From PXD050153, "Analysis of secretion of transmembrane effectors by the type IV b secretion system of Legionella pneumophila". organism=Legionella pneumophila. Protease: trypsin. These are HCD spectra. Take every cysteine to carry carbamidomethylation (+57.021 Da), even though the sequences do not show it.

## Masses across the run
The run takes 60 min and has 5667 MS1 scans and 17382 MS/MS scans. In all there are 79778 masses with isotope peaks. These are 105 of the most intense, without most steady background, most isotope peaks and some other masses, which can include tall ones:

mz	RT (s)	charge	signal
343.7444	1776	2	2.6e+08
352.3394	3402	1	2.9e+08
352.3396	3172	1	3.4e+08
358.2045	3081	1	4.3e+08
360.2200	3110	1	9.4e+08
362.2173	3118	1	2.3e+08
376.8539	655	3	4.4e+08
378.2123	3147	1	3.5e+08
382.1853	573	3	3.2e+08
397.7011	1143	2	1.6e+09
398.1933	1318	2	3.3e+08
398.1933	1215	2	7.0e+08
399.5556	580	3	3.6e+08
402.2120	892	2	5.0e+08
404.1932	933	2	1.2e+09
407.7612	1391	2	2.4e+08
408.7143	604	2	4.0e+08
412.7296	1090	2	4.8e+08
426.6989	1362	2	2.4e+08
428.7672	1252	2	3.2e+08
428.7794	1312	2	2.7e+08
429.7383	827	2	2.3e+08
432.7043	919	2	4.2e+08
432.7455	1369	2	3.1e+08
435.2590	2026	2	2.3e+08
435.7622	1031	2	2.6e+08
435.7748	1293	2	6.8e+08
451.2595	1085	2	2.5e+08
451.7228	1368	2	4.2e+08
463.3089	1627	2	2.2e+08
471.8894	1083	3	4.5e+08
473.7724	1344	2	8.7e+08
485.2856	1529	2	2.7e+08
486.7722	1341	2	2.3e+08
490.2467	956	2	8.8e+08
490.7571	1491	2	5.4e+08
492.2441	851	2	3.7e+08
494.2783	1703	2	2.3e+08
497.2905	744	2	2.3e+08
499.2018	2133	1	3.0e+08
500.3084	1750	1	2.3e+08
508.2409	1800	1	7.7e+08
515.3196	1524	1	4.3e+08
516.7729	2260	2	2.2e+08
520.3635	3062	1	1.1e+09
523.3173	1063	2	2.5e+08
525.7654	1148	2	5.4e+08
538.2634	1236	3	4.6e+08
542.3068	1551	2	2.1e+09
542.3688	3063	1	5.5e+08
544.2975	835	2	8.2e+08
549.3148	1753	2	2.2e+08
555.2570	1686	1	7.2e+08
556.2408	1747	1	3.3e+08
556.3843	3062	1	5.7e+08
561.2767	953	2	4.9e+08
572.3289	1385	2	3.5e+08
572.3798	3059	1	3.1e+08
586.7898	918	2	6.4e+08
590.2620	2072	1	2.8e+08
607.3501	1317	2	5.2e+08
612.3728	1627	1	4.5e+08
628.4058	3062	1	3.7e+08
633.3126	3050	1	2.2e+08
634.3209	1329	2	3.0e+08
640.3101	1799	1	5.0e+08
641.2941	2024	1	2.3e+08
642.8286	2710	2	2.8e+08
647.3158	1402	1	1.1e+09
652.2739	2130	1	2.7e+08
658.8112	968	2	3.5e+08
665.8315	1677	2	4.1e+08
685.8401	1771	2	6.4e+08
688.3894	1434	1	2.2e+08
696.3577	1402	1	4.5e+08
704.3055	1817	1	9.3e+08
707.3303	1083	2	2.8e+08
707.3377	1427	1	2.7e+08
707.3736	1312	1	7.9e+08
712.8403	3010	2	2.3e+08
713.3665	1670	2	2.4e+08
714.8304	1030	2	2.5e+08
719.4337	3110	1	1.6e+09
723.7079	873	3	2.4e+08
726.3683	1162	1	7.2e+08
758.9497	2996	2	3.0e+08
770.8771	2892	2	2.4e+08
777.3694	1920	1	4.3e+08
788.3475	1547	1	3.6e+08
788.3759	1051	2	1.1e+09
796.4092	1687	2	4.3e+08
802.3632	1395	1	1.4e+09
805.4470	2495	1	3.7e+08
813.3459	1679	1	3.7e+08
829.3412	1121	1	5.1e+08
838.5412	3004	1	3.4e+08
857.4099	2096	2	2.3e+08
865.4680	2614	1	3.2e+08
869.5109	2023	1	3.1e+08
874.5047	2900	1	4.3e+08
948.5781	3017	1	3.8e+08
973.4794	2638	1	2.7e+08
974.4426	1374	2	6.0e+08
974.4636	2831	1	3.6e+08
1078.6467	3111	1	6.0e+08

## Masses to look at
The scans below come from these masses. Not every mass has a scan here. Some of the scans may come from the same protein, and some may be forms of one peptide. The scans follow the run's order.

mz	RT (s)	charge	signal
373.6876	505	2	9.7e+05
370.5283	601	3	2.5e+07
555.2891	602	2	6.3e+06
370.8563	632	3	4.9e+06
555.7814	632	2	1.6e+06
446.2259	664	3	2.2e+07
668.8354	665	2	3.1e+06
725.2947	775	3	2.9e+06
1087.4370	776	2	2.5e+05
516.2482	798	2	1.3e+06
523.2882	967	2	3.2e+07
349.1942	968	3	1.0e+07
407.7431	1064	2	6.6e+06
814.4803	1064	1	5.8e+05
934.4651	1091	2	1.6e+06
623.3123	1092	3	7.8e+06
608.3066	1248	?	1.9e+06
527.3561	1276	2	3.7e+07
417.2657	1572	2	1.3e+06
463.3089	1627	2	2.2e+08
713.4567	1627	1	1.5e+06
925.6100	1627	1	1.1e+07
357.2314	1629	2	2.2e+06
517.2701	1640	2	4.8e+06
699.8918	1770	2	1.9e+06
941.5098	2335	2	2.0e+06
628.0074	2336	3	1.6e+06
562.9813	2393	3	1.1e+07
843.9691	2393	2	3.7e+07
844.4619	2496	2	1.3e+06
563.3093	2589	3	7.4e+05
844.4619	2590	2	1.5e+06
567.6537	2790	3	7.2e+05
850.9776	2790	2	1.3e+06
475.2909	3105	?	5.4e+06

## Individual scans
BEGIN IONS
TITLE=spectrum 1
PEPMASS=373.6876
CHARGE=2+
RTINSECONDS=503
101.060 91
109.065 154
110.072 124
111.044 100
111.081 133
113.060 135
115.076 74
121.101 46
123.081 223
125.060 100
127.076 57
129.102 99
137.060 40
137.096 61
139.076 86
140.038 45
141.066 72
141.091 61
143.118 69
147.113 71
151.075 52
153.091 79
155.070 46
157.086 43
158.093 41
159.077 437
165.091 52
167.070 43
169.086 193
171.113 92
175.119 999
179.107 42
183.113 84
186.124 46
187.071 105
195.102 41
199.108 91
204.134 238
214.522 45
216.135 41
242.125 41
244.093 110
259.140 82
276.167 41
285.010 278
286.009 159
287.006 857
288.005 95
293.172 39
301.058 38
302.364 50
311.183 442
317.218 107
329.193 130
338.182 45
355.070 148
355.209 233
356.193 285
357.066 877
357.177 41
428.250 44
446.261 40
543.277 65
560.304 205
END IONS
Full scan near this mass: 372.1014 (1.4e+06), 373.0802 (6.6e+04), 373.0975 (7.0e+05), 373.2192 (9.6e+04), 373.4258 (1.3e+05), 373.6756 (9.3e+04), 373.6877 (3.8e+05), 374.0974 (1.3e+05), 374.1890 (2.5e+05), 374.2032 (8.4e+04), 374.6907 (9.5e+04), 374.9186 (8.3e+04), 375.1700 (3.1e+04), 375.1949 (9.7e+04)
Peak assignments: 147.113 is y(1) +K, 204.134 is y(2) +G, 317.218 is y(3) +I, 446.261 is y(4) +E, 560.304 is y(5) +N, 187.071 is b(2) +DA, 129.102 is y(1)-H2O, 186.124 is y(2)-H2O, 428.250 is y(4)-H2O, 543.277 is y(5)-NH3, 159.077 is a(2)
Call: DANEIGK - 85%; or another sequence or form - 15%

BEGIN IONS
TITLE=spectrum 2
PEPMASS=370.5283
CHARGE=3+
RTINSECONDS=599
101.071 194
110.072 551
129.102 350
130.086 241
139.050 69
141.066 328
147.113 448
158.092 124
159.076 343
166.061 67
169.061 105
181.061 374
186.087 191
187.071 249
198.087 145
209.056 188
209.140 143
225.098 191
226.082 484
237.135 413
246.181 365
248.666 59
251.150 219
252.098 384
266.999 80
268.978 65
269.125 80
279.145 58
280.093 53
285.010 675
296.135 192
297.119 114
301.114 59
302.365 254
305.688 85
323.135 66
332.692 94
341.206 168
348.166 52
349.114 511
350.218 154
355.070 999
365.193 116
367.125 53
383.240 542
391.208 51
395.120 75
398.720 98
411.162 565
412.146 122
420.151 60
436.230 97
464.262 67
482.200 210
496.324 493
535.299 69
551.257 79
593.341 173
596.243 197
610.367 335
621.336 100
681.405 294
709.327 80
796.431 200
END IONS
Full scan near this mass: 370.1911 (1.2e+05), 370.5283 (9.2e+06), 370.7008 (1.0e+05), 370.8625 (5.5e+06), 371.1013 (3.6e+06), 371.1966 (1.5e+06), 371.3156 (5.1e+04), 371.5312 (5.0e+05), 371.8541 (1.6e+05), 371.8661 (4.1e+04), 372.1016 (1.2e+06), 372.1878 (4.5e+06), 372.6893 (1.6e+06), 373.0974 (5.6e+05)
Peak assignments: 147.113 is y(1) +K, 246.181 is y(2) +V, 383.240 is y(3) +H, 496.324 is y(4) +L, 248.666 is y(4)^2, 610.367 is y(5) +N, 305.688 is y(5)^2, 681.405 is y(6) +A, 341.206 is y(6)^2, 796.431 is y(7) +D, 398.720 is y(7)^2, 129.102 is y(1)-H2O, 130.086 is y(1)-NH3, 593.341 is y(5)-NH3, 332.692 is y(6)-NH3^2, 225.098 is b(2)-H2O, 226.082 is b(2)-NH3, 296.135 is b(3)-H2O, 297.119 is b(3)-NH3, 411.162 is b(4)-H2O, 412.146 is b(4)-NH3, 482.200 is b(5)-H2O, 596.243 is b(6)-H2O, 709.327 is b(7)-H2O, 101.071 is a(1), 158.092 is NA-CO internal, 159.076 is AD-CO internal, 186.087 is NA internal, 187.071 is AD internal, 209.140 is HV-CO internal, 237.135 is HV internal, 251.150 is LH internal, 301.114 is NAD internal, 350.218 is LHV internal, 365.193 is NLH internal, 436.230 is ANLH internal, 464.262 is NLHV internal, 110.072 is immonium H
Call: QNADANLHVK - 99%

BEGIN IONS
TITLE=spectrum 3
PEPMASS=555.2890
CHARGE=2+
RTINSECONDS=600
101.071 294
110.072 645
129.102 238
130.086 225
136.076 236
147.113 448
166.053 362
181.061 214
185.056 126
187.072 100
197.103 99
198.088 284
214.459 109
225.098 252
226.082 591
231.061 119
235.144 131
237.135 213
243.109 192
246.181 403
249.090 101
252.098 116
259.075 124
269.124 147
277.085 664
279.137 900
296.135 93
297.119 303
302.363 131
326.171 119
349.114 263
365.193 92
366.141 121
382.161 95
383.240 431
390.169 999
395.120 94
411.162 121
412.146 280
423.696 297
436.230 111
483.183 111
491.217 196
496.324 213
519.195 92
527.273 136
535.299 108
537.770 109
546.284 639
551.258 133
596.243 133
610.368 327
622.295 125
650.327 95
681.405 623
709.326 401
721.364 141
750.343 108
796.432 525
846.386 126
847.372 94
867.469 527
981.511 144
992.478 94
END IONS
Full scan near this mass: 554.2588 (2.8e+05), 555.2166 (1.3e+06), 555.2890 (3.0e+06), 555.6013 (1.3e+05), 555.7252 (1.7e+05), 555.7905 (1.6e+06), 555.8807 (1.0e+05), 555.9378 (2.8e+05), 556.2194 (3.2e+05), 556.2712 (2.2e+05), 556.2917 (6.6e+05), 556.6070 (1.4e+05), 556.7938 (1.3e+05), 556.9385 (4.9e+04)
Same neutral mass as scan 2, in a different charge state and at about the same time. The peaks in common include that scan's y(1), y(2), y(3), y(4), y(5), y(6) and y(7).
Peak assignments: 147.113 is y(1) +K, 246.181 is y(2) +V, 383.240 is y(3) +H, 496.324 is y(4) +L, 610.368 is y(5) +N, 681.405 is y(6) +A, 796.432 is y(7) +D, 867.469 is y(8) +A, 981.511 is y(9) +N, 243.109 is b(2) +QN, 129.102 is y(1)-H2O, 130.086 is y(1)-NH3, 225.098 is b(2)-H2O, 226.082 is b(2)-NH3, 296.135 is b(3)-H2O, 297.119 is b(3)-NH3, 411.162 is b(4)-H2O, 412.146 is b(4)-NH3, 483.183 is b(5)-NH3, 596.243 is b(6)-H2O, 709.326 is b(7)-H2O, 846.386 is b(8)-H2O, 847.372 is b(8)-NH3, 423.696 is b(8)-H2O^2, 101.071 is a(1), 546.284 is precursor-H2O^2, 187.072 is AD internal, 237.135 is HV internal, 365.193 is NLH internal, 436.230 is ANLH internal, 110.072 is immonium H
Call: QNADANLHVK - 99%

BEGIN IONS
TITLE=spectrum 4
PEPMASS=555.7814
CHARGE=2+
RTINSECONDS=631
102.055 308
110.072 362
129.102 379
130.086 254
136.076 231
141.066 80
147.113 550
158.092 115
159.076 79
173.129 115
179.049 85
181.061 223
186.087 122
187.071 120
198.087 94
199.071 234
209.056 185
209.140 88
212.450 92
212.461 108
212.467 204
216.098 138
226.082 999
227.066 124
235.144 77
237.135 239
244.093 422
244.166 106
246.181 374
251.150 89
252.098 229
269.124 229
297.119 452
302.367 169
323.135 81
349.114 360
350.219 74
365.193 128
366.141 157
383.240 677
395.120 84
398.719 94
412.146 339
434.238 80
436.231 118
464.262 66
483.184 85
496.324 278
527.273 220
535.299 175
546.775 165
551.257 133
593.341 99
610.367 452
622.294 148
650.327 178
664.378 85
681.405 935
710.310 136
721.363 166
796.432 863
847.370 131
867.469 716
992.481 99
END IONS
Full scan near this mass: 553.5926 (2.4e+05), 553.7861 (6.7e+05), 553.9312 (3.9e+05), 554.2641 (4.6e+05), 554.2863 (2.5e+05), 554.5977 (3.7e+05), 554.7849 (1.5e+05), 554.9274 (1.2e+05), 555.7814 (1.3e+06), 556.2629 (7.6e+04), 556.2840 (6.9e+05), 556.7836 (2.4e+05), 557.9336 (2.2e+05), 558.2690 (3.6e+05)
Relative to scan 3, this peptide measures about 0.98 Da heavier. Shared peaks include scan 3's y(1), y(2), y(3), y(4), y(5), y(6), y(7) and y(8). Shifted by that mass: scan 3's b(2) to 244.093.
Peak assignments: 147.113 is y(1) +K, 246.181 is y(2) +V, 383.240 is y(3) +H, 496.324 is y(4) +L, 610.367 is y(5) +N, 681.405 is y(6) +A, 796.432 is y(7) +D, 398.719 is y(7)^2, 867.469 is y(8) +A, 434.238 is y(8)^2, 244.093 is b(2) +Q[Deamidated]N, 129.102 is y(1)-H2O, 130.086 is y(1)-NH3, 593.341 is y(5)-NH3, 664.378 is y(6)-NH3, 226.082 is b(2)-H2O, 227.066 is b(2)-NH3, 297.119 is b(3)-H2O, 412.146 is b(4)-H2O, 483.184 is b(5)-H2O, 710.310 is b(7)-H2O, 847.370 is b(8)-H2O, 102.055 is a(1), 216.098 is a(2), 546.775 is precursor-H2O^2, 158.092 is NA-CO internal, 159.076 is AD-CO internal, 186.087 is NA internal, 187.071 is AD internal, 209.140 is HV-CO internal, 237.135 is HV internal, 251.150 is LH internal, 350.219 is LHV internal, 365.193 is NLH internal, 436.231 is ANLH internal, 464.262 is NLHV internal, 110.072 is immonium H
Call: Q[Deamidated]NADANLHVK - 95%

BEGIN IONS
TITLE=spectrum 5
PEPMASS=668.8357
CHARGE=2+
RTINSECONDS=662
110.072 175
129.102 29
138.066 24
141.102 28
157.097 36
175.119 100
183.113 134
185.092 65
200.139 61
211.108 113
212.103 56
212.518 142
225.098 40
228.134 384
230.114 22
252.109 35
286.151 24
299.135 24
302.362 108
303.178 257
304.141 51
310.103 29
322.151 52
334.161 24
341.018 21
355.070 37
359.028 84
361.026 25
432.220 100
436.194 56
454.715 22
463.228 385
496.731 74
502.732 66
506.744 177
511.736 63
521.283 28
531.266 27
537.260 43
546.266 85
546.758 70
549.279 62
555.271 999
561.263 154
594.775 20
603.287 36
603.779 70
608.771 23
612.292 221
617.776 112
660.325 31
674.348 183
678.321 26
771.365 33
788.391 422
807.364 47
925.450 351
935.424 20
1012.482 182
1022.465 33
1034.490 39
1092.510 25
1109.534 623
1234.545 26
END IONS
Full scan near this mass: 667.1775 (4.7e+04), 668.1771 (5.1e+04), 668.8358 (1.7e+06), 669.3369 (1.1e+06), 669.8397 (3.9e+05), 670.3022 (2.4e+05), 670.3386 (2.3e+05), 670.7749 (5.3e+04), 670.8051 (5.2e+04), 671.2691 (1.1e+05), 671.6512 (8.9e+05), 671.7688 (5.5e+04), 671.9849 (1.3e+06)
Peak assignments: 175.119 is y(1) +R, 303.178 is y(2) +Q, 432.220 is y(3) +E, 561.263 is y(4) +E, 674.348 is y(5) +L, 788.391 is y(6) +N, 925.450 is y(7) +H, 463.228 is y(7)^2, 1012.482 is y(8) +S, 506.744 is y(8)^2, 1109.534 is y(9) +P, 555.271 is y(9)^2, 612.292 is y(10)^2 +N, 228.134 is b(2) +IN, 549.279 is b(5) +PSH, 1034.490 is b(9), 286.151 is y(2)-NH3, 771.365 is y(6)-NH3, 454.715 is y(7)-NH3^2, 1092.510 is y(9)-NH3, 546.266 is y(9)-H2O^2, 546.758 is y(9)-NH3^2, 603.287 is y(10)-H2O^2, 603.779 is y(10)-NH3^2, 211.108 is b(2)-NH3, 531.266 is b(5)-H2O, 200.139 is a(2), 521.283 is a(5), 660.325 is precursor-NH3^2, 157.097 is PS-CO internal, 185.092 is PS internal, 212.103 is NP internal, 225.098 is SH internal, 252.109 is HN internal, 299.135 is NPS internal, 304.141 is PSH-H2O internal, 322.151 is PSH internal, 436.194 is NPSH internal, 678.321 is PSHNLE internal, 110.072 is immonium H
Call: INPSHNLEEQR - 99%

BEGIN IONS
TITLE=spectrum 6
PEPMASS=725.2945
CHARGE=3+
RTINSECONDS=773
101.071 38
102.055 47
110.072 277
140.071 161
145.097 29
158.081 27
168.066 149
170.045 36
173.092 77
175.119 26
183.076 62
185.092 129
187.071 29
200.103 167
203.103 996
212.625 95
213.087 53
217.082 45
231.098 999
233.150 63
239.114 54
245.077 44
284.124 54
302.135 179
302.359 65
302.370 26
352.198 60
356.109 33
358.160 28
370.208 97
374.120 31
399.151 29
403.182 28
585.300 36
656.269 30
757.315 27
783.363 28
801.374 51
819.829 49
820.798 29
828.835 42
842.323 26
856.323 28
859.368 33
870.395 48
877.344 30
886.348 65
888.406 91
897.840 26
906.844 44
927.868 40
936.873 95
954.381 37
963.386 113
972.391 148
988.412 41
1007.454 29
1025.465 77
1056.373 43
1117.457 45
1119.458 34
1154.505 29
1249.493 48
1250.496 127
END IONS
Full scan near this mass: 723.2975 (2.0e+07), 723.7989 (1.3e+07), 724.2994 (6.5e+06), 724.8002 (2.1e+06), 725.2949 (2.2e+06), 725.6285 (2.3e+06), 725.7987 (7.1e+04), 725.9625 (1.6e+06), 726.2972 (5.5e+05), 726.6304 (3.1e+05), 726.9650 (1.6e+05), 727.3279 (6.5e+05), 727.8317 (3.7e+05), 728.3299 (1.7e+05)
Peak assignments: 233.150 is y(2) +TL, 370.208 is y(3) +H, 585.300 is y(5) +NT, 801.374 is y(7) +SE, 888.406 is y(8) +S, 1025.465 is y(9) +H, 1154.505 is y(10) +E, 828.835 is y(14)^2, 886.348 is y(15)^2 +D, 936.873 is y(16)^2 +T, 972.391 is y(17)^2 +A, 231.098 is b(2) +TE, 302.135 is b(3) +A, 403.182 is b(4) +T, 352.198 is y(3)-H2O, 783.363 is y(7)-H2O, 870.395 is y(8)-H2O, 1007.454 is y(9)-H2O, 819.829 is y(14)-H2O^2, 877.344 is y(15)-H2O^2, 927.868 is y(16)-H2O^2, 963.386 is y(17)-H2O^2, 213.087 is b(2)-H2O, 284.124 is b(3)-H2O, 203.103 is a(2), 145.097 is AT-CO internal, 173.092 is AT internal, 217.082 is TD internal, 239.114 is TH internal, 245.077 is DE internal, 356.109 is DEE-H2O internal, 374.120 is DEE internal, 102.055 is immonium E, 110.072 is immonium H
Call: TEATDEEDEEHSSENTHTL - 99%

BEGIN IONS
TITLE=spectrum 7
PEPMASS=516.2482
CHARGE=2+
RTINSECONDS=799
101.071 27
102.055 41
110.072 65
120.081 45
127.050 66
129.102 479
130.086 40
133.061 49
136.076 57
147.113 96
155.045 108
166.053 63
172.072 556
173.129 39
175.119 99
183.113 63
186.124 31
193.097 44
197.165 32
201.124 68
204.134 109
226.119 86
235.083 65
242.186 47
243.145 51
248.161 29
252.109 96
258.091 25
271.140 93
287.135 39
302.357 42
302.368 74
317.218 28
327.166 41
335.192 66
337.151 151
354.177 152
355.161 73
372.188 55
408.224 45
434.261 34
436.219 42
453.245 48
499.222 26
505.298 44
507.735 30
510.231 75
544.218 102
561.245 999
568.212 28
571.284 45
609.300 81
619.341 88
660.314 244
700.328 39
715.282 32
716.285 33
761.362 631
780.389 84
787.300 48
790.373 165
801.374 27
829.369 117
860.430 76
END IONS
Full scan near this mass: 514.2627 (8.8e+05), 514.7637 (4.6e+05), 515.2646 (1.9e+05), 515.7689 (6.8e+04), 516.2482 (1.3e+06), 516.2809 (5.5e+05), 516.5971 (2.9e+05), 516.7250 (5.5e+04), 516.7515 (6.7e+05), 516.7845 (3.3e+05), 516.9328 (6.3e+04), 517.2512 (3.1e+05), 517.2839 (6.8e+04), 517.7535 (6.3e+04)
Peak assignments: 147.113 is y(1) +K, 204.134 is y(2) +G, 317.218 is y(3) +L, 780.389 is y(7), 252.109 is b(2) +NH, 568.212 is b(5) +SND, 715.282 is b(6) +F, 129.102 is y(1)-H2O, 130.086 is y(1)-NH3, 186.124 is y(2)-H2O, 235.083 is b(2)-NH3, 507.735 is precursor-NH3^2, 110.072 is immonium H, 120.081 is immonium F
Call: NHSNDFLGK - 90%

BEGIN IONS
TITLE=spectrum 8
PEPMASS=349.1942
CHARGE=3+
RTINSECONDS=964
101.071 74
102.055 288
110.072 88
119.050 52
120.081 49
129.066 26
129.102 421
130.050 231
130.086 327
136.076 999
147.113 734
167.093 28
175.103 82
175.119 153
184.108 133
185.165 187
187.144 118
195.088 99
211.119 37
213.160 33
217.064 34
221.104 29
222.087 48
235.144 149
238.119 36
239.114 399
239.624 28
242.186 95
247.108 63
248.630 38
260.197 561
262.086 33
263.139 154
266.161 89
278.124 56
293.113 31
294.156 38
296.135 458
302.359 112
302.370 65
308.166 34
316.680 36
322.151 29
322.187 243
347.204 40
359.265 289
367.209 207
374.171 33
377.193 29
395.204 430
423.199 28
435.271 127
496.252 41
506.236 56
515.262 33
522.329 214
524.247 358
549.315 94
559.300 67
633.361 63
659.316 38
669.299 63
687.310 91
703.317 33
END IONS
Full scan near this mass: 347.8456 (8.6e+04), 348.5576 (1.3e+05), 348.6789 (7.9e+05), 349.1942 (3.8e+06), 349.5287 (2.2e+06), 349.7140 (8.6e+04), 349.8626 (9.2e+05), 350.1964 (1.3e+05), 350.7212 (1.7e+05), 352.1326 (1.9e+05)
Peak assignments: 147.113 is y(1) +K, 260.197 is y(2) +I, 359.265 is y(3) +V, 522.329 is y(4) +Y, 239.114 is b(2) +TH, 296.135 is b(3) +G, 395.204 is b(4) +V, 524.247 is b(5) +E, 687.310 is b(6) +Y, 129.102 is y(1)-H2O, 130.086 is y(1)-NH3, 242.186 is y(2)-H2O, 633.361 is y(5)-H2O, 367.209 is y(6)-NH3^2, 221.104 is b(2)-H2O, 278.124 is b(3)-H2O, 377.193 is b(4)-H2O, 506.236 is b(5)-H2O, 669.299 is b(6)-H2O, 211.119 is a(2), 496.252 is a(5), 659.316 is a(6), 167.093 is HG-CO internal, 185.165 is VI-CO internal, 195.088 is HG internal, 213.160 is VI internal, 235.144 is YV-CO internal, 263.139 is YV internal, 293.113 is EY internal, 294.156 is HGV internal, 423.199 is HGVE internal, 102.055 is immonium E, 110.072 is immonium H, 136.076 is immonium Y
Call: THGVEYVIK - 99%

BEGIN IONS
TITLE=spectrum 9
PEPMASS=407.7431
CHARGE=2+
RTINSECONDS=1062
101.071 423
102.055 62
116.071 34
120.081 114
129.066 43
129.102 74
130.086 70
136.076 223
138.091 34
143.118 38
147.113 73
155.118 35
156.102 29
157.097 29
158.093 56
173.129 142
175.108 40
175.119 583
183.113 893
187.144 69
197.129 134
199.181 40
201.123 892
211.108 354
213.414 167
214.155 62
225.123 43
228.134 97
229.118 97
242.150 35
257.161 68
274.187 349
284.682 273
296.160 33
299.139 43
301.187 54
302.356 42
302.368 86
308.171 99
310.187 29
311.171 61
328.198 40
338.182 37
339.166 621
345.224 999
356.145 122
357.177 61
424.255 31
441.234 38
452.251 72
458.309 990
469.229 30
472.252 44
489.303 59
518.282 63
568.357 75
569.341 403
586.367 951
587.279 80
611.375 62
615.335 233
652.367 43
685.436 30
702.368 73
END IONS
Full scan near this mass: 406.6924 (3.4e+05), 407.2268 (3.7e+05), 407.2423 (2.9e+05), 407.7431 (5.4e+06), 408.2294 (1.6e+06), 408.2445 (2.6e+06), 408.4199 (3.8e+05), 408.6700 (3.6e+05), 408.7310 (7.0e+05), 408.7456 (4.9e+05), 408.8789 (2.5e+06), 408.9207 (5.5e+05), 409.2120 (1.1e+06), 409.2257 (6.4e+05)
Peak assignments: 175.119 is y(1) +R, 274.187 is y(2) +V, 345.224 is y(3) +A, 458.309 is y(4) +L, 586.367 is y(5) +Q, 685.436 is y(6) +V, 229.118 is b(2) +EV, 357.177 is b(3) +Q, 158.093 is y(1)-NH3, 257.161 is y(2)-NH3, 328.198 is y(3)-NH3, 569.341 is y(5)-NH3, 211.108 is b(2)-H2O, 339.166 is b(3)-H2O, 452.251 is b(4)-H2O, 102.055 is a(1), 201.123 is a(2), 214.155 is QL-CO internal, 228.134 is VQ internal, 242.150 is QL internal, 101.071 is immonium Q
Call: EVQLAVR - 99%

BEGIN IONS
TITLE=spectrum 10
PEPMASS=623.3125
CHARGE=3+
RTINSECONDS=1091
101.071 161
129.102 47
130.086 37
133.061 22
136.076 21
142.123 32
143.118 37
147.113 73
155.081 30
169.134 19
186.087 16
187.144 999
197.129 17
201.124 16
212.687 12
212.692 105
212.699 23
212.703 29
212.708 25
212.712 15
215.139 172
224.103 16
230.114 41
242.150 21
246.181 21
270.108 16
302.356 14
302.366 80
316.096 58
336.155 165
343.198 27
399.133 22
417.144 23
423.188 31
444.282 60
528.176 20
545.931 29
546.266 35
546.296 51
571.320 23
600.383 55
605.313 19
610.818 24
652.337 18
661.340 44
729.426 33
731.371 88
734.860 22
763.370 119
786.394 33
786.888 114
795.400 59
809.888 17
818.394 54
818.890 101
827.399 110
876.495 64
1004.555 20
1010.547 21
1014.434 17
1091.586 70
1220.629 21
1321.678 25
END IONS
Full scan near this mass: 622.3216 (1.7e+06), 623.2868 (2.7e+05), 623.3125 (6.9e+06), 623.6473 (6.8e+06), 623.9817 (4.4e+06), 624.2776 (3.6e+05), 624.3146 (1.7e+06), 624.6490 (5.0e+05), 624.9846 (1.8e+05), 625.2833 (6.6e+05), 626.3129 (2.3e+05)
Peak assignments: 147.113 is y(1) +K, 246.181 is y(2) +V, 444.282 is y(4) +PT, 600.383 is y(5) +R, 729.426 is y(6) +E, 876.495 is y(7) +F, 1004.555 is y(8) +Q, 1091.586 is y(9) +S, 546.296 is y(9)^2, 1220.629 is y(10) +E, 610.818 is y(10)^2, 1321.678 is y(11) +T, 661.340 is y(11)^2, 734.860 is y(12)^2 +M[Oxidation], 763.370 is y(13)^2 +G, 827.399 is y(14)^2 +Q, 215.139 is b(2) +TI, 343.198 is b(3) +Q, 129.102 is y(1)-H2O, 130.086 is y(1)-NH3, 652.337 is y(11)-H2O^2, 731.371 is y(13)-CH4SO^2, 795.400 is y(14)-CH4SO^2, 818.394 is y(14)-H2O^2, 818.890 is y(14)-NH3^2, 197.129 is b(2)-H2O, 187.144 is a(2), 186.087 is QG internal, 201.124 is TV internal, 242.150 is IQ internal, 101.071 is immonium Q
Call: TIQGM[Oxidation]TESQFERPTVK - 99%

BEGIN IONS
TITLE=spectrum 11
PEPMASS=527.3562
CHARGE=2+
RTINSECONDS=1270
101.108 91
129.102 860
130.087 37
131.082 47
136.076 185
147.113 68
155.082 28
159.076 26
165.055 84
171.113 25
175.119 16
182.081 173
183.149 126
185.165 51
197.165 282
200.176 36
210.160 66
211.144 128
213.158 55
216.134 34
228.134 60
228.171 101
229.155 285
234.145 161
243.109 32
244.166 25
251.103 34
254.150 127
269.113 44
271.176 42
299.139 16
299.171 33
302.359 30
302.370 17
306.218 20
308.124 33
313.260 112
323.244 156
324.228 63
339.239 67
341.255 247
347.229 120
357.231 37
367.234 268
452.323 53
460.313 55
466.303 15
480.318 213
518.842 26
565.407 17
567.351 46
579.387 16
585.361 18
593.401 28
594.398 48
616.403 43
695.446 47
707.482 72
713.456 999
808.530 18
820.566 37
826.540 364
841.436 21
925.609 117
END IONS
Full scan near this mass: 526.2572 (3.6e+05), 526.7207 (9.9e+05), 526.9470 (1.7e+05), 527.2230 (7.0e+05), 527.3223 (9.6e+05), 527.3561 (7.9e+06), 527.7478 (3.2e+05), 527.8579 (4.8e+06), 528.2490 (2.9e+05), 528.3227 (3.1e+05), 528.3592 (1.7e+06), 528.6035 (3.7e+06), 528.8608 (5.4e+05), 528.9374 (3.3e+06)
Peak assignments: 147.113 is y(1) +K, 234.145 is y(2) +S, 347.229 is y(3) +I, 460.313 is y(4) +I, 616.403 is y(6) +GV, 713.456 is y(7) +P, 357.231 is y(7)^2, 826.540 is y(8) +I, 925.609 is y(9) +V, 228.171 is b(2) +KV, 341.255 is b(3) +I, 594.398 is b(6) +PGV, 707.482 is b(7) +I, 820.566 is b(8) +I, 129.102 is y(1)-H2O, 130.087 is y(1)-NH3, 216.134 is y(2)-H2O, 695.446 is y(7)-H2O, 808.530 is y(8)-H2O, 210.160 is b(2)-H2O, 211.144 is b(2)-NH3, 323.244 is b(3)-H2O, 324.228 is b(3)-NH3, 101.108 is a(1), 200.176 is a(2), 313.260 is a(3), 518.842 is precursor-NH3^2, 155.082 is PG internal, 185.165 is VI-CO internal, 213.158 is VI internal, 254.150 is PGV internal, 367.234 is VIPG internal, 480.318 is PGVII internal, 567.351 is PGVIIS internal
Call: KVIPGVIISK - 99%

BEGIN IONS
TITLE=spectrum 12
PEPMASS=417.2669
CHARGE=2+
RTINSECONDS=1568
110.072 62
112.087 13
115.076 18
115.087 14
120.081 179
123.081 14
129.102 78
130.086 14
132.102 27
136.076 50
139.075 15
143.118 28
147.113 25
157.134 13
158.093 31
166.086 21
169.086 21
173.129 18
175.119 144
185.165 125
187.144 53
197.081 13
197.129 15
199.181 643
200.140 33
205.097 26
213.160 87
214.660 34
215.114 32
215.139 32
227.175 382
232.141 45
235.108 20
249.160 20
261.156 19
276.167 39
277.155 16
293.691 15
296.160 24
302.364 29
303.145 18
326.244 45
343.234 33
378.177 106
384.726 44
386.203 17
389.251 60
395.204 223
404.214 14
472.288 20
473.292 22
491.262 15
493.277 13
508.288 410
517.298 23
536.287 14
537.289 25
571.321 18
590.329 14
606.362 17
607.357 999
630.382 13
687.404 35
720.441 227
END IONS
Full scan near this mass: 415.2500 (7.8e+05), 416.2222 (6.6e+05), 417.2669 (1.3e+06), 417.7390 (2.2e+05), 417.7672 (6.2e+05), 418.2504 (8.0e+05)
Peak assignments: 175.119 is y(1) +R, 232.141 is y(2) +G, 395.204 is y(3) +Y, 508.288 is y(4) +I, 607.357 is y(5) +V, 720.441 is y(6) +L, 227.175 is b(2) +IL, 326.244 is b(3) +V, 158.093 is y(1)-NH3, 215.114 is y(2)-NH3, 378.177 is y(3)-NH3, 491.262 is y(4)-NH3, 590.329 is y(5)-NH3, 199.181 is a(2), 185.165 is LV-CO internal, 213.160 is LV internal, 249.160 is IY-CO internal, 277.155 is IY internal, 112.087 is immonium R-NH3, 136.076 is immonium Y
Call: ILVIYGR - 99%

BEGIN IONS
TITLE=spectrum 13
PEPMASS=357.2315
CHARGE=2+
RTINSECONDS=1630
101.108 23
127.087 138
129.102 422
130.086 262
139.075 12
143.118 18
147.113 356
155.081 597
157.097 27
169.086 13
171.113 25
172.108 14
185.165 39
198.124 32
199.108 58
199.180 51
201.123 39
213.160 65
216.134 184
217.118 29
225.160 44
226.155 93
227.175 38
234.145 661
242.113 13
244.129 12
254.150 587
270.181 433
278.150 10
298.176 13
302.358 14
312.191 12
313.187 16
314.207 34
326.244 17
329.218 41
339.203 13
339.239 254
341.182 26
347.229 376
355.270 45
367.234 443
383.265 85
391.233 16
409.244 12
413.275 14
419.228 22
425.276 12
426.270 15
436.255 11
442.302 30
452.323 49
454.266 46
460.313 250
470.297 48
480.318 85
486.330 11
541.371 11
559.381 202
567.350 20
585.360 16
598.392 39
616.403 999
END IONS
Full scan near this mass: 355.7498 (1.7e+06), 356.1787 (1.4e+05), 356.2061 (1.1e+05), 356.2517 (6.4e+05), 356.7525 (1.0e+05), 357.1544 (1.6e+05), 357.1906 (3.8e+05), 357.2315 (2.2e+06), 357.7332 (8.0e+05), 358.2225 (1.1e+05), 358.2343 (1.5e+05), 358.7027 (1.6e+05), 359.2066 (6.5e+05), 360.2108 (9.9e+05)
Relative to scan 11, this peptide measures about 340.25 Da lighter. Recurring here: that scan's y(1), y(2), y(3), y(4) and y(6). Shifted by that mass: that scan's b(6) to 254.150 (b(3) here), b(7) to 367.234 (b(4) here), b(8) to 480.318 (b(5) here).
Peak assignments: 147.113 is y(1) +K, 234.145 is y(2) +S, 347.229 is y(3) +I, 460.313 is y(4) +I, 559.381 is y(5) +V, 616.403 is y(6) +G, 155.081 is b(2) +PG, 254.150 is b(3) +V, 367.234 is b(4) +I, 480.318 is b(5) +I, 567.350 is b(6) +S, 129.102 is y(1)-H2O, 130.086 is y(1)-NH3, 216.134 is y(2)-H2O, 217.118 is y(2)-NH3, 329.218 is y(3)-H2O, 442.302 is y(4)-H2O, 541.371 is y(5)-H2O, 598.392 is y(6)-H2O, 127.087 is a(2), 226.155 is a(3), 339.239 is a(4), 452.323 is a(5), 157.097 is GV internal, 185.165 is VI-CO internal, 199.180 is II-CO internal, 201.123 is IS internal, 213.160 is VI internal, 227.175 is II internal, 270.181 is GVI internal, 314.207 is IIS internal, 326.244 is VII internal, 383.265 is GVII internal, 413.275 is VIIS internal, 101.108 is immonium K
Call: PGVIISK - 99%

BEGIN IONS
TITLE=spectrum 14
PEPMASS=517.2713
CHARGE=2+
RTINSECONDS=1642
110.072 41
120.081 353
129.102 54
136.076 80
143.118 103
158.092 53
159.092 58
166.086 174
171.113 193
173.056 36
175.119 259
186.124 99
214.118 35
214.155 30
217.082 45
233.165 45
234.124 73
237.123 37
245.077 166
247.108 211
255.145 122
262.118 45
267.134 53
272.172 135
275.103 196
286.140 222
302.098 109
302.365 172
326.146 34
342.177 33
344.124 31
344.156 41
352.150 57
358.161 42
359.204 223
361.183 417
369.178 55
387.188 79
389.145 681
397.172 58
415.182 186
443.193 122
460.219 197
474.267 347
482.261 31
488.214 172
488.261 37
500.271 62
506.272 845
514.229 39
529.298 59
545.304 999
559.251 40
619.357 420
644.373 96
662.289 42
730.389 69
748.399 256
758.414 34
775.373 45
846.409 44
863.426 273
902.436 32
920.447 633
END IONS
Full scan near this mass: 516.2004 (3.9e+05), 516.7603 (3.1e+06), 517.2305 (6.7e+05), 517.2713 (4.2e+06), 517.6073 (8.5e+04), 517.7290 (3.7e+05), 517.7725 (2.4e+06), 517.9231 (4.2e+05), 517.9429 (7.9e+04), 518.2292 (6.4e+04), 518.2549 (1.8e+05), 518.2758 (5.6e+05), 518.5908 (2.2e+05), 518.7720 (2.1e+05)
Peak assignments: 175.119 is y(1) +R, 272.172 is y(2) +P, 359.204 is y(3) +S, 506.272 is y(4) +F, 619.357 is y(5) +I, 748.399 is y(6) +E, 863.426 is y(7) +D, 920.447 is y(8) +G, 171.113 is b(2) +LG, 286.140 is b(3) +D, 415.182 is b(4) +E, 158.092 is y(1)-NH3, 255.145 is y(2)-NH3, 342.177 is y(3)-NH3, 488.261 is y(4)-H2O, 730.389 is y(6)-H2O, 902.436 is y(8)-H2O, 397.172 is b(4)-H2O, 143.118 is a(2), 387.188 is a(4), 173.056 is GD internal, 217.082 is DE-CO internal, 245.077 is DE internal, 302.098 is GDE internal, 358.161 is DEI internal, 120.081 is immonium F
Call: LGDEIFSPR - 99%

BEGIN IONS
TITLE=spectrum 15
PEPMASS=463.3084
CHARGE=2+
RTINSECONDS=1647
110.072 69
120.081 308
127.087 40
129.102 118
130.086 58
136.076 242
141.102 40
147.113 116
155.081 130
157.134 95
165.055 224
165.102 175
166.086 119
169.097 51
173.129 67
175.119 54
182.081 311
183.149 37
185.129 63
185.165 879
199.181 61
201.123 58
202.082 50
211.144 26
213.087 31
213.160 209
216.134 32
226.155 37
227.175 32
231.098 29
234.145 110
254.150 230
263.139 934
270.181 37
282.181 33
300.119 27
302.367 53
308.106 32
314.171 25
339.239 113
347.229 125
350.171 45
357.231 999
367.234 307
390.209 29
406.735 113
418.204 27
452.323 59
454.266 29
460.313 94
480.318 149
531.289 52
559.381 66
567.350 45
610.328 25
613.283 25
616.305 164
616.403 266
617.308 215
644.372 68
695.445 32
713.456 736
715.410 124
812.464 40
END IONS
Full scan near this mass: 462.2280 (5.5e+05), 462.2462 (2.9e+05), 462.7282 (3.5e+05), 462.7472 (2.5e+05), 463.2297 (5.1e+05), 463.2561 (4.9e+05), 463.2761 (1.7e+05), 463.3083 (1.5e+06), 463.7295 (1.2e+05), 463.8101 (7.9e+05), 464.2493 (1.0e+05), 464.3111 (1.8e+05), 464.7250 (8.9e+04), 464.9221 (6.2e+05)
Against scan 11, the neutral mass is about 128.10 Da lighter. Recurring here: that scan's y(1), y(2), y(3), y(4), y(6), y(7) and y(7)^2. Shifted by that mass: that scan's b(3) to 213.160 (b(2) here).
Peak assignments: 147.113 is y(1) +K, 234.145 is y(2) +S, 347.229 is y(3) +I, 460.313 is y(4) +I, 559.381 is y(5) +V, 616.403 is y(6) +G, 713.456 is y(7) +P, 357.231 is y(7)^2, 213.160 is b(2) +VI, 367.234 is b(4) +PG, 129.102 is y(1)-H2O, 130.086 is y(1)-NH3, 216.134 is y(2)-H2O, 695.445 is y(7)-H2O, 185.165 is a(2), 339.239 is a(4), 127.087 is PG-CO internal, 155.081 is PG internal, 173.129 is IS-CO internal, 183.149 is IP-CO internal, 199.181 is II-CO internal, 201.123 is IS internal, 211.144 is IP internal, 227.175 is II internal, 254.150 is PGV internal, 270.181 is GVI internal, 480.318 is PGVII internal, 567.350 is PGVIIS internal
Call: VIPGVIISK - 99%

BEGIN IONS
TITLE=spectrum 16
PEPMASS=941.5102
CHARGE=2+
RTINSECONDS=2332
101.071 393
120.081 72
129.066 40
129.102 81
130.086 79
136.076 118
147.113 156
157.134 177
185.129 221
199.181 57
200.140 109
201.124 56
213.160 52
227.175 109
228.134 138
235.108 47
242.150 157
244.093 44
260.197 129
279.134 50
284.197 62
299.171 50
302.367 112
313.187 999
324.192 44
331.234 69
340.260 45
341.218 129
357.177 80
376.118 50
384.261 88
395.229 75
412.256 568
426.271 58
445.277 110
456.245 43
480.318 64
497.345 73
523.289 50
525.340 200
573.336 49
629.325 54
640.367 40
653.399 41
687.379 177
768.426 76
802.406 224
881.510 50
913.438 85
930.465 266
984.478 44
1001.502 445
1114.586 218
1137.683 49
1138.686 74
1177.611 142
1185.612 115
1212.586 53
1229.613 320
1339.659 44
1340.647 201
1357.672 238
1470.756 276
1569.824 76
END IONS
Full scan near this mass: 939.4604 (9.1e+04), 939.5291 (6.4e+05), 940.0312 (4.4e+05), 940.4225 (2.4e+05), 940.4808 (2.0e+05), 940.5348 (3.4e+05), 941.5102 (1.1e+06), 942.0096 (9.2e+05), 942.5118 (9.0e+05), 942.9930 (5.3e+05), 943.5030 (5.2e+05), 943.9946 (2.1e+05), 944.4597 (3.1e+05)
Peak assignments: 147.113 is y(1) +K, 260.197 is y(2) +I, 331.234 is y(3) +A, 445.277 is y(4) +N, 573.336 is y(5) +Q, 687.379 is y(6) +N, 802.406 is y(7) +D, 930.465 is y(8) +Q, 1001.502 is y(9) +A, 1114.586 is y(10) +L, 1229.613 is y(11) +D, 1357.672 is y(12) +Q, 1470.756 is y(13) +L, 1569.824 is y(14) +V, 185.129 is b(2) +AL, 313.187 is b(3) +Q, 412.256 is b(4) +V, 525.340 is b(5) +L, 653.399 is b(6) +Q, 768.426 is b(7) +D, 881.510 is b(8) +L, 129.102 is y(1)-H2O, 130.086 is y(1)-NH3, 913.438 is y(8)-NH3, 984.478 is y(9)-NH3, 1212.586 is y(11)-NH3, 1339.659 is y(12)-H2O, 1340.647 is y(12)-NH3, 395.229 is b(4)-NH3, 157.134 is a(2), 384.261 is a(4), 497.345 is a(5), 200.140 is QV-CO internal, 213.160 is VL internal, 228.134 is QV internal, 242.150 is LQ internal, 244.093 is QD internal, 299.171 is NAI internal, 341.218 is LQV internal, 357.177 is LQD internal, 456.245 is VLQD internal, 101.071 is immonium Q
Call: ALQVLQDLAQDNQNAIK - 99%

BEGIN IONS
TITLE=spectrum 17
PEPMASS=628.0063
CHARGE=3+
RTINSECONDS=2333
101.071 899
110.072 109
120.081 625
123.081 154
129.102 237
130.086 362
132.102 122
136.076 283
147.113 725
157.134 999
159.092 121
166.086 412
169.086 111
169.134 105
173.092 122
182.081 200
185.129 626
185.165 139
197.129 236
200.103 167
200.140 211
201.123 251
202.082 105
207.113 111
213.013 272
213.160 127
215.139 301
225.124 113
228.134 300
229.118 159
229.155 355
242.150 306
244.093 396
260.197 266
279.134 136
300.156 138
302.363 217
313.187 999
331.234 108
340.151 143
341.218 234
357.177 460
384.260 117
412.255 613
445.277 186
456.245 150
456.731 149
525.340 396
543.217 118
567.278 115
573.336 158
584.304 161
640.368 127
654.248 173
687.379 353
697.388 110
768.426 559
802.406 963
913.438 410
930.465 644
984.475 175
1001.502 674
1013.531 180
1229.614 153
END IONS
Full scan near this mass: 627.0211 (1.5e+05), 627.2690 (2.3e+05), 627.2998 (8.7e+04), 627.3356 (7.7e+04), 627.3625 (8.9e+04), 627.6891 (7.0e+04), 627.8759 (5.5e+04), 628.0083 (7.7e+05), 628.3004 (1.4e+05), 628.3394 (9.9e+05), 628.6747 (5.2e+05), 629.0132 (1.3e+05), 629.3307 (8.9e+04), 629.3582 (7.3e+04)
The same neutral mass as scan 16, at another charge and at about the same time. Shared peaks include that scan's y(3), y(4), y(5), y(6), y(7), y(8), y(9) and y(11).
Peak assignments: 147.113 is y(1) +K, 260.197 is y(2) +I, 331.234 is y(3) +A, 445.277 is y(4) +N, 573.336 is y(5) +Q, 687.379 is y(6) +N, 802.406 is y(7) +D, 930.465 is y(8) +Q, 1001.502 is y(9) +A, 1229.614 is y(11) +DL, 185.129 is b(2) +AL, 313.187 is b(3) +Q, 412.255 is b(4) +V, 525.340 is b(5) +L, 768.426 is b(7) +QD, 129.102 is y(1)-H2O, 130.086 is y(1)-NH3, 913.438 is y(8)-NH3, 456.731 is y(8)-H2O^2, 984.475 is y(9)-NH3, 157.134 is a(2), 384.260 is a(4), 185.165 is VL-CO internal, 200.103 is AQ internal, 200.140 is QV-CO internal, 201.123 is DL-CO internal, 213.160 is VL internal, 228.134 is QV internal, 229.118 is DL internal, 242.150 is LQ internal, 244.093 is QD internal, 300.156 is DLA internal, 341.218 is LQV internal, 357.177 is LQD internal, 456.245 is VLQD internal, 101.071 is immonium Q
Call: ALQVLQDLAQDNQNAIK - 99%

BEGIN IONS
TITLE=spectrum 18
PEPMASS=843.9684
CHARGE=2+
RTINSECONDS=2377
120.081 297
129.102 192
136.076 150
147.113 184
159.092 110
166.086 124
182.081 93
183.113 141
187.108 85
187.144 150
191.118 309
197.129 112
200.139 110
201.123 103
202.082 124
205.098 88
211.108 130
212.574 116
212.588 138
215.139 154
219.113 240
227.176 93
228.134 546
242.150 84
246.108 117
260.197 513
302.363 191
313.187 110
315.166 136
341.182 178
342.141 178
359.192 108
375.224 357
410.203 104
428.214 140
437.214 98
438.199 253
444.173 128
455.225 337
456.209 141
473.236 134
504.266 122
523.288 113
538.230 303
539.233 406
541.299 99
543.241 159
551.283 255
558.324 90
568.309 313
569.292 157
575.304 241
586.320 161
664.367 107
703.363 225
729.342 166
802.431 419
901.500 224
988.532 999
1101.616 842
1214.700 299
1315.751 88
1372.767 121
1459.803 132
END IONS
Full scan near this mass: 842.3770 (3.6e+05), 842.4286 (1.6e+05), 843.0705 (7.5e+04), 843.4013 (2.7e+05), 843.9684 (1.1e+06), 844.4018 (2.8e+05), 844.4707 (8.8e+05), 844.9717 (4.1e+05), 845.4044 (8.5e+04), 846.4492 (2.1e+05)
Peak assignments: 147.113 is y(1) +K, 260.197 is y(2) +L, 375.224 is y(3) +D, 504.266 is y(4) +E, 575.304 is y(5) +A, 703.363 is y(6) +Q, 802.431 is y(7) +V, 901.500 is y(8) +V, 988.532 is y(9) +S, 1101.616 is y(10) +I, 1214.700 is y(11) +I, 1315.751 is y(12) +T, 1372.767 is y(13) +G, 1459.803 is y(14) +S, 228.134 is b(2) +LN, 315.166 is b(3) +S, 473.236 is b(5) +GT, 586.320 is b(6) +I, 129.102 is y(1)-H2O, 211.108 is b(2)-NH3, 455.225 is b(5)-H2O, 456.209 is b(5)-NH3, 568.309 is b(6)-H2O, 569.292 is b(6)-NH3, 200.139 is a(2), 558.324 is a(6), 183.113 is IS-H2O internal, 187.108 is SV internal, 187.144 is TI-CO internal, 197.129 is TI-H2O internal, 201.123 is IS internal, 202.082 is NS internal, 215.139 is TI internal, 227.176 is II internal, 246.108 is SGT internal, 359.192 is SGTI internal, 428.214 is VQAE internal, 444.173 is QAED internal
Call: LNSGTIISVVQAEDLK - 99%

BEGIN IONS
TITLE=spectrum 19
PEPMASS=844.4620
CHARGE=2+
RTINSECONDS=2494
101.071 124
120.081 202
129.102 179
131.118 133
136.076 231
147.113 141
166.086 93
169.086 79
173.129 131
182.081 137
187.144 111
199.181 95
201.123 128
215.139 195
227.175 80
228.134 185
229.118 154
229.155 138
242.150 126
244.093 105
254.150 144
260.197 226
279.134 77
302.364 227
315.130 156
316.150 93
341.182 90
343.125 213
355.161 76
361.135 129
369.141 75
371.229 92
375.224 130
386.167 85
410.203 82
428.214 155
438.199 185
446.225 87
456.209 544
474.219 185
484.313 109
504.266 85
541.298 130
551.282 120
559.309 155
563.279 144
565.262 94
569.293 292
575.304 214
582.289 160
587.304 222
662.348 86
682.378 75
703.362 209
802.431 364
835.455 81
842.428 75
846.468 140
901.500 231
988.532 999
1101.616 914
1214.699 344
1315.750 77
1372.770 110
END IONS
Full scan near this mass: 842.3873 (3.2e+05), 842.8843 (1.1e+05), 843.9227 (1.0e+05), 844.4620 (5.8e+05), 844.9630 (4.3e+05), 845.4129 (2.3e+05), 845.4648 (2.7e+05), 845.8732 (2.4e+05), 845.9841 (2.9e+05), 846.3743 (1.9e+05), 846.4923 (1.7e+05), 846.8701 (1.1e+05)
Relative to scan 18, this peptide measures about 0.99 Da heavier. Shared peaks include scan 18's y(6), y(7), y(8), y(9), y(10), y(11), y(12) and y(13). Shifted by that mass: that scan's b(2) to 229.118, b(3) to 316.150, b(5) to 474.219, b(6) to 587.304.
Peak assignments: 147.113 is y(1) +K, 260.197 is y(2) +L, 375.224 is y(3) +D, 504.266 is y(4) +E, 575.304 is y(5) +A, 703.362 is y(6) +Q, 802.431 is y(7) +V, 901.500 is y(8) +V, 988.532 is y(9) +S, 1101.616 is y(10) +I, 1214.699 is y(11) +I, 1315.750 is y(12) +T, 1372.770 is y(13) +G, 229.118 is b(2) +LN[Deamidated], 316.150 is b(3) +S, 474.219 is b(5) +GT, 587.304 is b(6) +I, 129.102 is y(1)-H2O, 355.161 is b(4)-H2O, 456.209 is b(5)-H2O, 569.293 is b(6)-H2O, 682.378 is b(7)-H2O, 201.123 is a(2), 446.225 is a(5), 559.309 is a(6), 835.455 is precursor-H2O^2, 187.144 is TI-CO internal, 199.181 is II-CO internal, 215.139 is TI internal, 227.175 is II internal, 228.134 is VQ internal, 361.135 is N[Deamidated]SGT internal, 428.214 is VQAE internal, 101.071 is immonium Q
Call: LN[Deamidated]SGTIISVVQAEDLK - 98%

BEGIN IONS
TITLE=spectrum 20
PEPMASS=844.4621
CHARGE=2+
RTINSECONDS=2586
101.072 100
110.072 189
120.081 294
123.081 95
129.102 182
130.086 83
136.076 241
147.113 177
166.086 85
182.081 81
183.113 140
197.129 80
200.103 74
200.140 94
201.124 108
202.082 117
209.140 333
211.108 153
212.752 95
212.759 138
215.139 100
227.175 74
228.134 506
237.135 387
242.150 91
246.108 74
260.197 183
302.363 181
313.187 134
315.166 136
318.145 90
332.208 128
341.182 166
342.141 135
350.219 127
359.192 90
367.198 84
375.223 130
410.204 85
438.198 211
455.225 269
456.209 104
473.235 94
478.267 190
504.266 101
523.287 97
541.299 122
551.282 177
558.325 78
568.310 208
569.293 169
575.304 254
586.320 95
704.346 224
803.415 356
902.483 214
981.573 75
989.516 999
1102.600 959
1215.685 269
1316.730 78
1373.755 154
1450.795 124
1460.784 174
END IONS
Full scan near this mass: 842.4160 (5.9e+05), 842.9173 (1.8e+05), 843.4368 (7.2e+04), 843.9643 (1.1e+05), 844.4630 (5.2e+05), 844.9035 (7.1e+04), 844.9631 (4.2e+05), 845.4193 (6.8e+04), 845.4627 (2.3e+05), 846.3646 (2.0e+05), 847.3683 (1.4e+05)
The same precursor as scan 19, but 2 min later. A modification may sit on another residue here, which would move the fragments between the two sites. Recurring here: scan 19's y(1), y(2), y(3), y(4) and y(5).
Peak assignments: 147.113 is y(1) +K, 260.197 is y(2) +L, 375.223 is y(3) +D, 504.266 is y(4) +E, 575.304 is y(5) +A, 704.346 is y(6) +Q[Deamidated], 803.415 is y(7) +V, 902.483 is y(8) +V, 989.516 is y(9) +S, 1102.600 is y(10) +I, 1215.685 is y(11) +I, 1316.730 is y(12) +T, 1373.755 is y(13) +G, 1460.784 is y(14) +S, 228.134 is b(2) +LN, 315.166 is b(3) +S, 473.235 is b(5) +GT, 586.320 is b(6) +I, 129.102 is y(1)-H2O, 130.086 is y(1)-NH3, 211.108 is b(2)-NH3, 455.225 is b(5)-H2O, 456.209 is b(5)-NH3, 568.310 is b(6)-H2O, 569.293 is b(6)-NH3, 200.140 is a(2), 558.325 is a(6), 183.113 is IS-H2O internal, 197.129 is TI-H2O internal, 201.124 is IS internal, 202.082 is NS internal, 215.139 is TI internal, 227.175 is II internal, 246.108 is SGT internal, 359.192 is SGTI internal
Call: LNSGTIISVVQ[Deamidated]AEDLK - 99%

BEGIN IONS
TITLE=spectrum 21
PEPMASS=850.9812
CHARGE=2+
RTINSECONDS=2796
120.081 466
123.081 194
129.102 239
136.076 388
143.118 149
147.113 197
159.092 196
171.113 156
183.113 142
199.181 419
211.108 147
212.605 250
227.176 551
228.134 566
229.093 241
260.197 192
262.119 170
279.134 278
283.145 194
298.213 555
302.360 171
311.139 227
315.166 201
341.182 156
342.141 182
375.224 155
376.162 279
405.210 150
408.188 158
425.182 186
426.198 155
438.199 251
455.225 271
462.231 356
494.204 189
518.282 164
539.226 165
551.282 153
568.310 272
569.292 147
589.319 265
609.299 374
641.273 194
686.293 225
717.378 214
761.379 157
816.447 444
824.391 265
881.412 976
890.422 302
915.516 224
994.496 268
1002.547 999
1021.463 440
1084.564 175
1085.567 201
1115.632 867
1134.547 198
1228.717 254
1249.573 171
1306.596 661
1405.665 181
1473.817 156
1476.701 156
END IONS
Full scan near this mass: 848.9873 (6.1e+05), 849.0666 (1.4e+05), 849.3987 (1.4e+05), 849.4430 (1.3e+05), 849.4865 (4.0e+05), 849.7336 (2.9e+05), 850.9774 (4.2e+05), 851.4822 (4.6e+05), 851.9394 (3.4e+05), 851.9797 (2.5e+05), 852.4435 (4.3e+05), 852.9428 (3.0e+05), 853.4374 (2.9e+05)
Compared with scan 18, this peptide measures about 14.03 Da heavier. The peaks in common include that scan's b(2), b(3), y(1), y(2) and y(3). Moved by the same mass: that scan's y(4) to 518.282, y(5) to 589.319, y(6) to 717.378, y(7) to 816.447, y(8) to 915.516.
Peak assignments: 147.113 is y(1) +K, 260.197 is y(2) +L, 375.224 is y(3) +D, 518.282 is y(4) +E[Methyl], 589.319 is y(5) +A, 717.378 is y(6) +Q, 816.447 is y(7) +V, 915.516 is y(8) +V, 1002.547 is y(9) +S, 1115.632 is y(10) +I, 1228.717 is y(11) +I, 1473.817 is y(14) +SGT, 228.134 is b(2) +LN, 315.166 is b(3) +S, 129.102 is y(1)-H2O, 211.108 is b(2)-NH3, 455.225 is b(5)-H2O, 568.310 is b(6)-H2O, 569.292 is b(6)-NH3
Call: LNSGTIISVVQAE[Methyl]DLK - 90%

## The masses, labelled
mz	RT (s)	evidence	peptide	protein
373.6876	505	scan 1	DANEIGK	Uncharacterized protein (A0A0C9MJM3)
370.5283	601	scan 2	QNADANLHVK	Uncharacterized protein (A0A0C9MJM3)
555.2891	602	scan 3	QNADANLHVK	Uncharacterized protein (A0A0C9MJM3)
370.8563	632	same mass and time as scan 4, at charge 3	Q[Deamidated]NADANLHVK	Uncharacterized protein (A0A0C9MJM3)
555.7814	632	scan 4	Q[Deamidated]NADANLHVK	Uncharacterized protein (A0A0C9MJM3)
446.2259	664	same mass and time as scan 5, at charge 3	INPSHNLEEQR	Lpg2874 family Dot/Icm T4SS effector (A0A2S6EUH9)
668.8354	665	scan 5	INPSHNLEEQR	Lpg2874 family Dot/Icm T4SS effector (A0A2S6EUH9)
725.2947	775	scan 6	TEATDEEDEEHSSENTHTL	Lpg2874 family Dot/Icm T4SS effector (A0A2S6EUH9)
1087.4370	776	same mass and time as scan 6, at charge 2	TEATDEEDEEHSSENTHTL	Lpg2874 family Dot/Icm T4SS effector (A0A2S6EUH9)
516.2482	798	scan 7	NHSNDFLGK	Lpg2874 family Dot/Icm T4SS effector (A0A2S6EUH9)
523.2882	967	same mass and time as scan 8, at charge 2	THGVEYVIK	Uncharacterized protein (A0A0C9MJM3)
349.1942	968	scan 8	THGVEYVIK	Uncharacterized protein (A0A0C9MJM3)
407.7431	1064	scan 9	EVQLAVR	Lpg2874 family Dot/Icm T4SS effector (A0A2S6EUH9)
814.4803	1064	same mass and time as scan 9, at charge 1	EVQLAVR	Lpg2874 family Dot/Icm T4SS effector (A0A2S6EUH9)
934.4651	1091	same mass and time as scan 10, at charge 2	TIQGM[Oxidation]TESQFERPTVK	Lpg2874 family Dot/Icm T4SS effector (A0A2S6EUH9)
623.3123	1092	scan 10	TIQGM[Oxidation]TESQFERPTVK	Lpg2874 family Dot/Icm T4SS effector (A0A2S6EUH9)
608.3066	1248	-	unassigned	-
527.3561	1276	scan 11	KVIPGVIISK	Uncharacterized protein (A0A0C9MJM3)
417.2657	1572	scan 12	ILVIYGR	Uncharacterized protein (A0A0C9MJM3)
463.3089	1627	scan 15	VIPGVIISK	Uncharacterized protein (A0A0C9MJM3)
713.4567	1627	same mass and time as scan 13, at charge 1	PGVIISK	Uncharacterized protein (A0A0C9MJM3)
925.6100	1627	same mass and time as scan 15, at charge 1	VIPGVIISK	Uncharacterized protein (A0A0C9MJM3)
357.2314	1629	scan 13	PGVIISK	Uncharacterized protein (A0A0C9MJM3)
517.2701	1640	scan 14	LGDEIFSPR	Lpg2874 family Dot/Icm T4SS effector (A0A2S6EUH9)
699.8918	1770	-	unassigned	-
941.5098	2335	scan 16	ALQVLQDLAQDNQNAIK	Lpg2874 family Dot/Icm T4SS effector (A0A2S6EUH9)
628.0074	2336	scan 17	ALQVLQDLAQDNQNAIK	Lpg2874 family Dot/Icm T4SS effector (A0A2S6EUH9)
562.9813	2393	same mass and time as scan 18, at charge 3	LNSGTIISVVQAEDLK	Uncharacterized protein (A0A0C9MJM3)
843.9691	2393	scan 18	LNSGTIISVVQAEDLK	Uncharacterized protein (A0A0C9MJM3)
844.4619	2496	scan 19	LN[Deamidated]SGTIISVVQAEDLK	Uncharacterized protein (A0A0C9MJM3)
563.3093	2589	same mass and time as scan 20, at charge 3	LNSGTIISVVQ[Deamidated]AEDLK	Uncharacterized protein (A0A0C9MJM3)
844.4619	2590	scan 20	LNSGTIISVVQ[Deamidated]AEDLK	Uncharacterized protein (A0A0C9MJM3)
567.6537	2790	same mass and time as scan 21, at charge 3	LNSGTIISVVQAE[Methyl]DLK	Uncharacterized protein (A0A0C9MJM3)
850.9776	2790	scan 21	LNSGTIISVVQAE[Methyl]DLK	Uncharacterized protein (A0A0C9MJM3)
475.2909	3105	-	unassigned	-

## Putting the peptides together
- Scans 1, 2, 3, 4, 8, 11, 12, 13, 15, 18, 19, 20 and 21: 8 peptides of Uncharacterized protein (C3928_07205, A0A0C9MJM3). These scans cover residues 32-38, 41-50, 58-67, 82-106 and 113-119 of its 132 residues.
- Scans 5, 6, 7, 9, 10, 14, 16 and 17: 7 peptides of Lpg2874 family Dot/Icm T4SS effector (C3928_15220, A0A2S6EUH9). These scans cover residues 103-111, 140-148, 160-166, 174-184, 187-203, 244-259 and 276-294 of its 294 residues.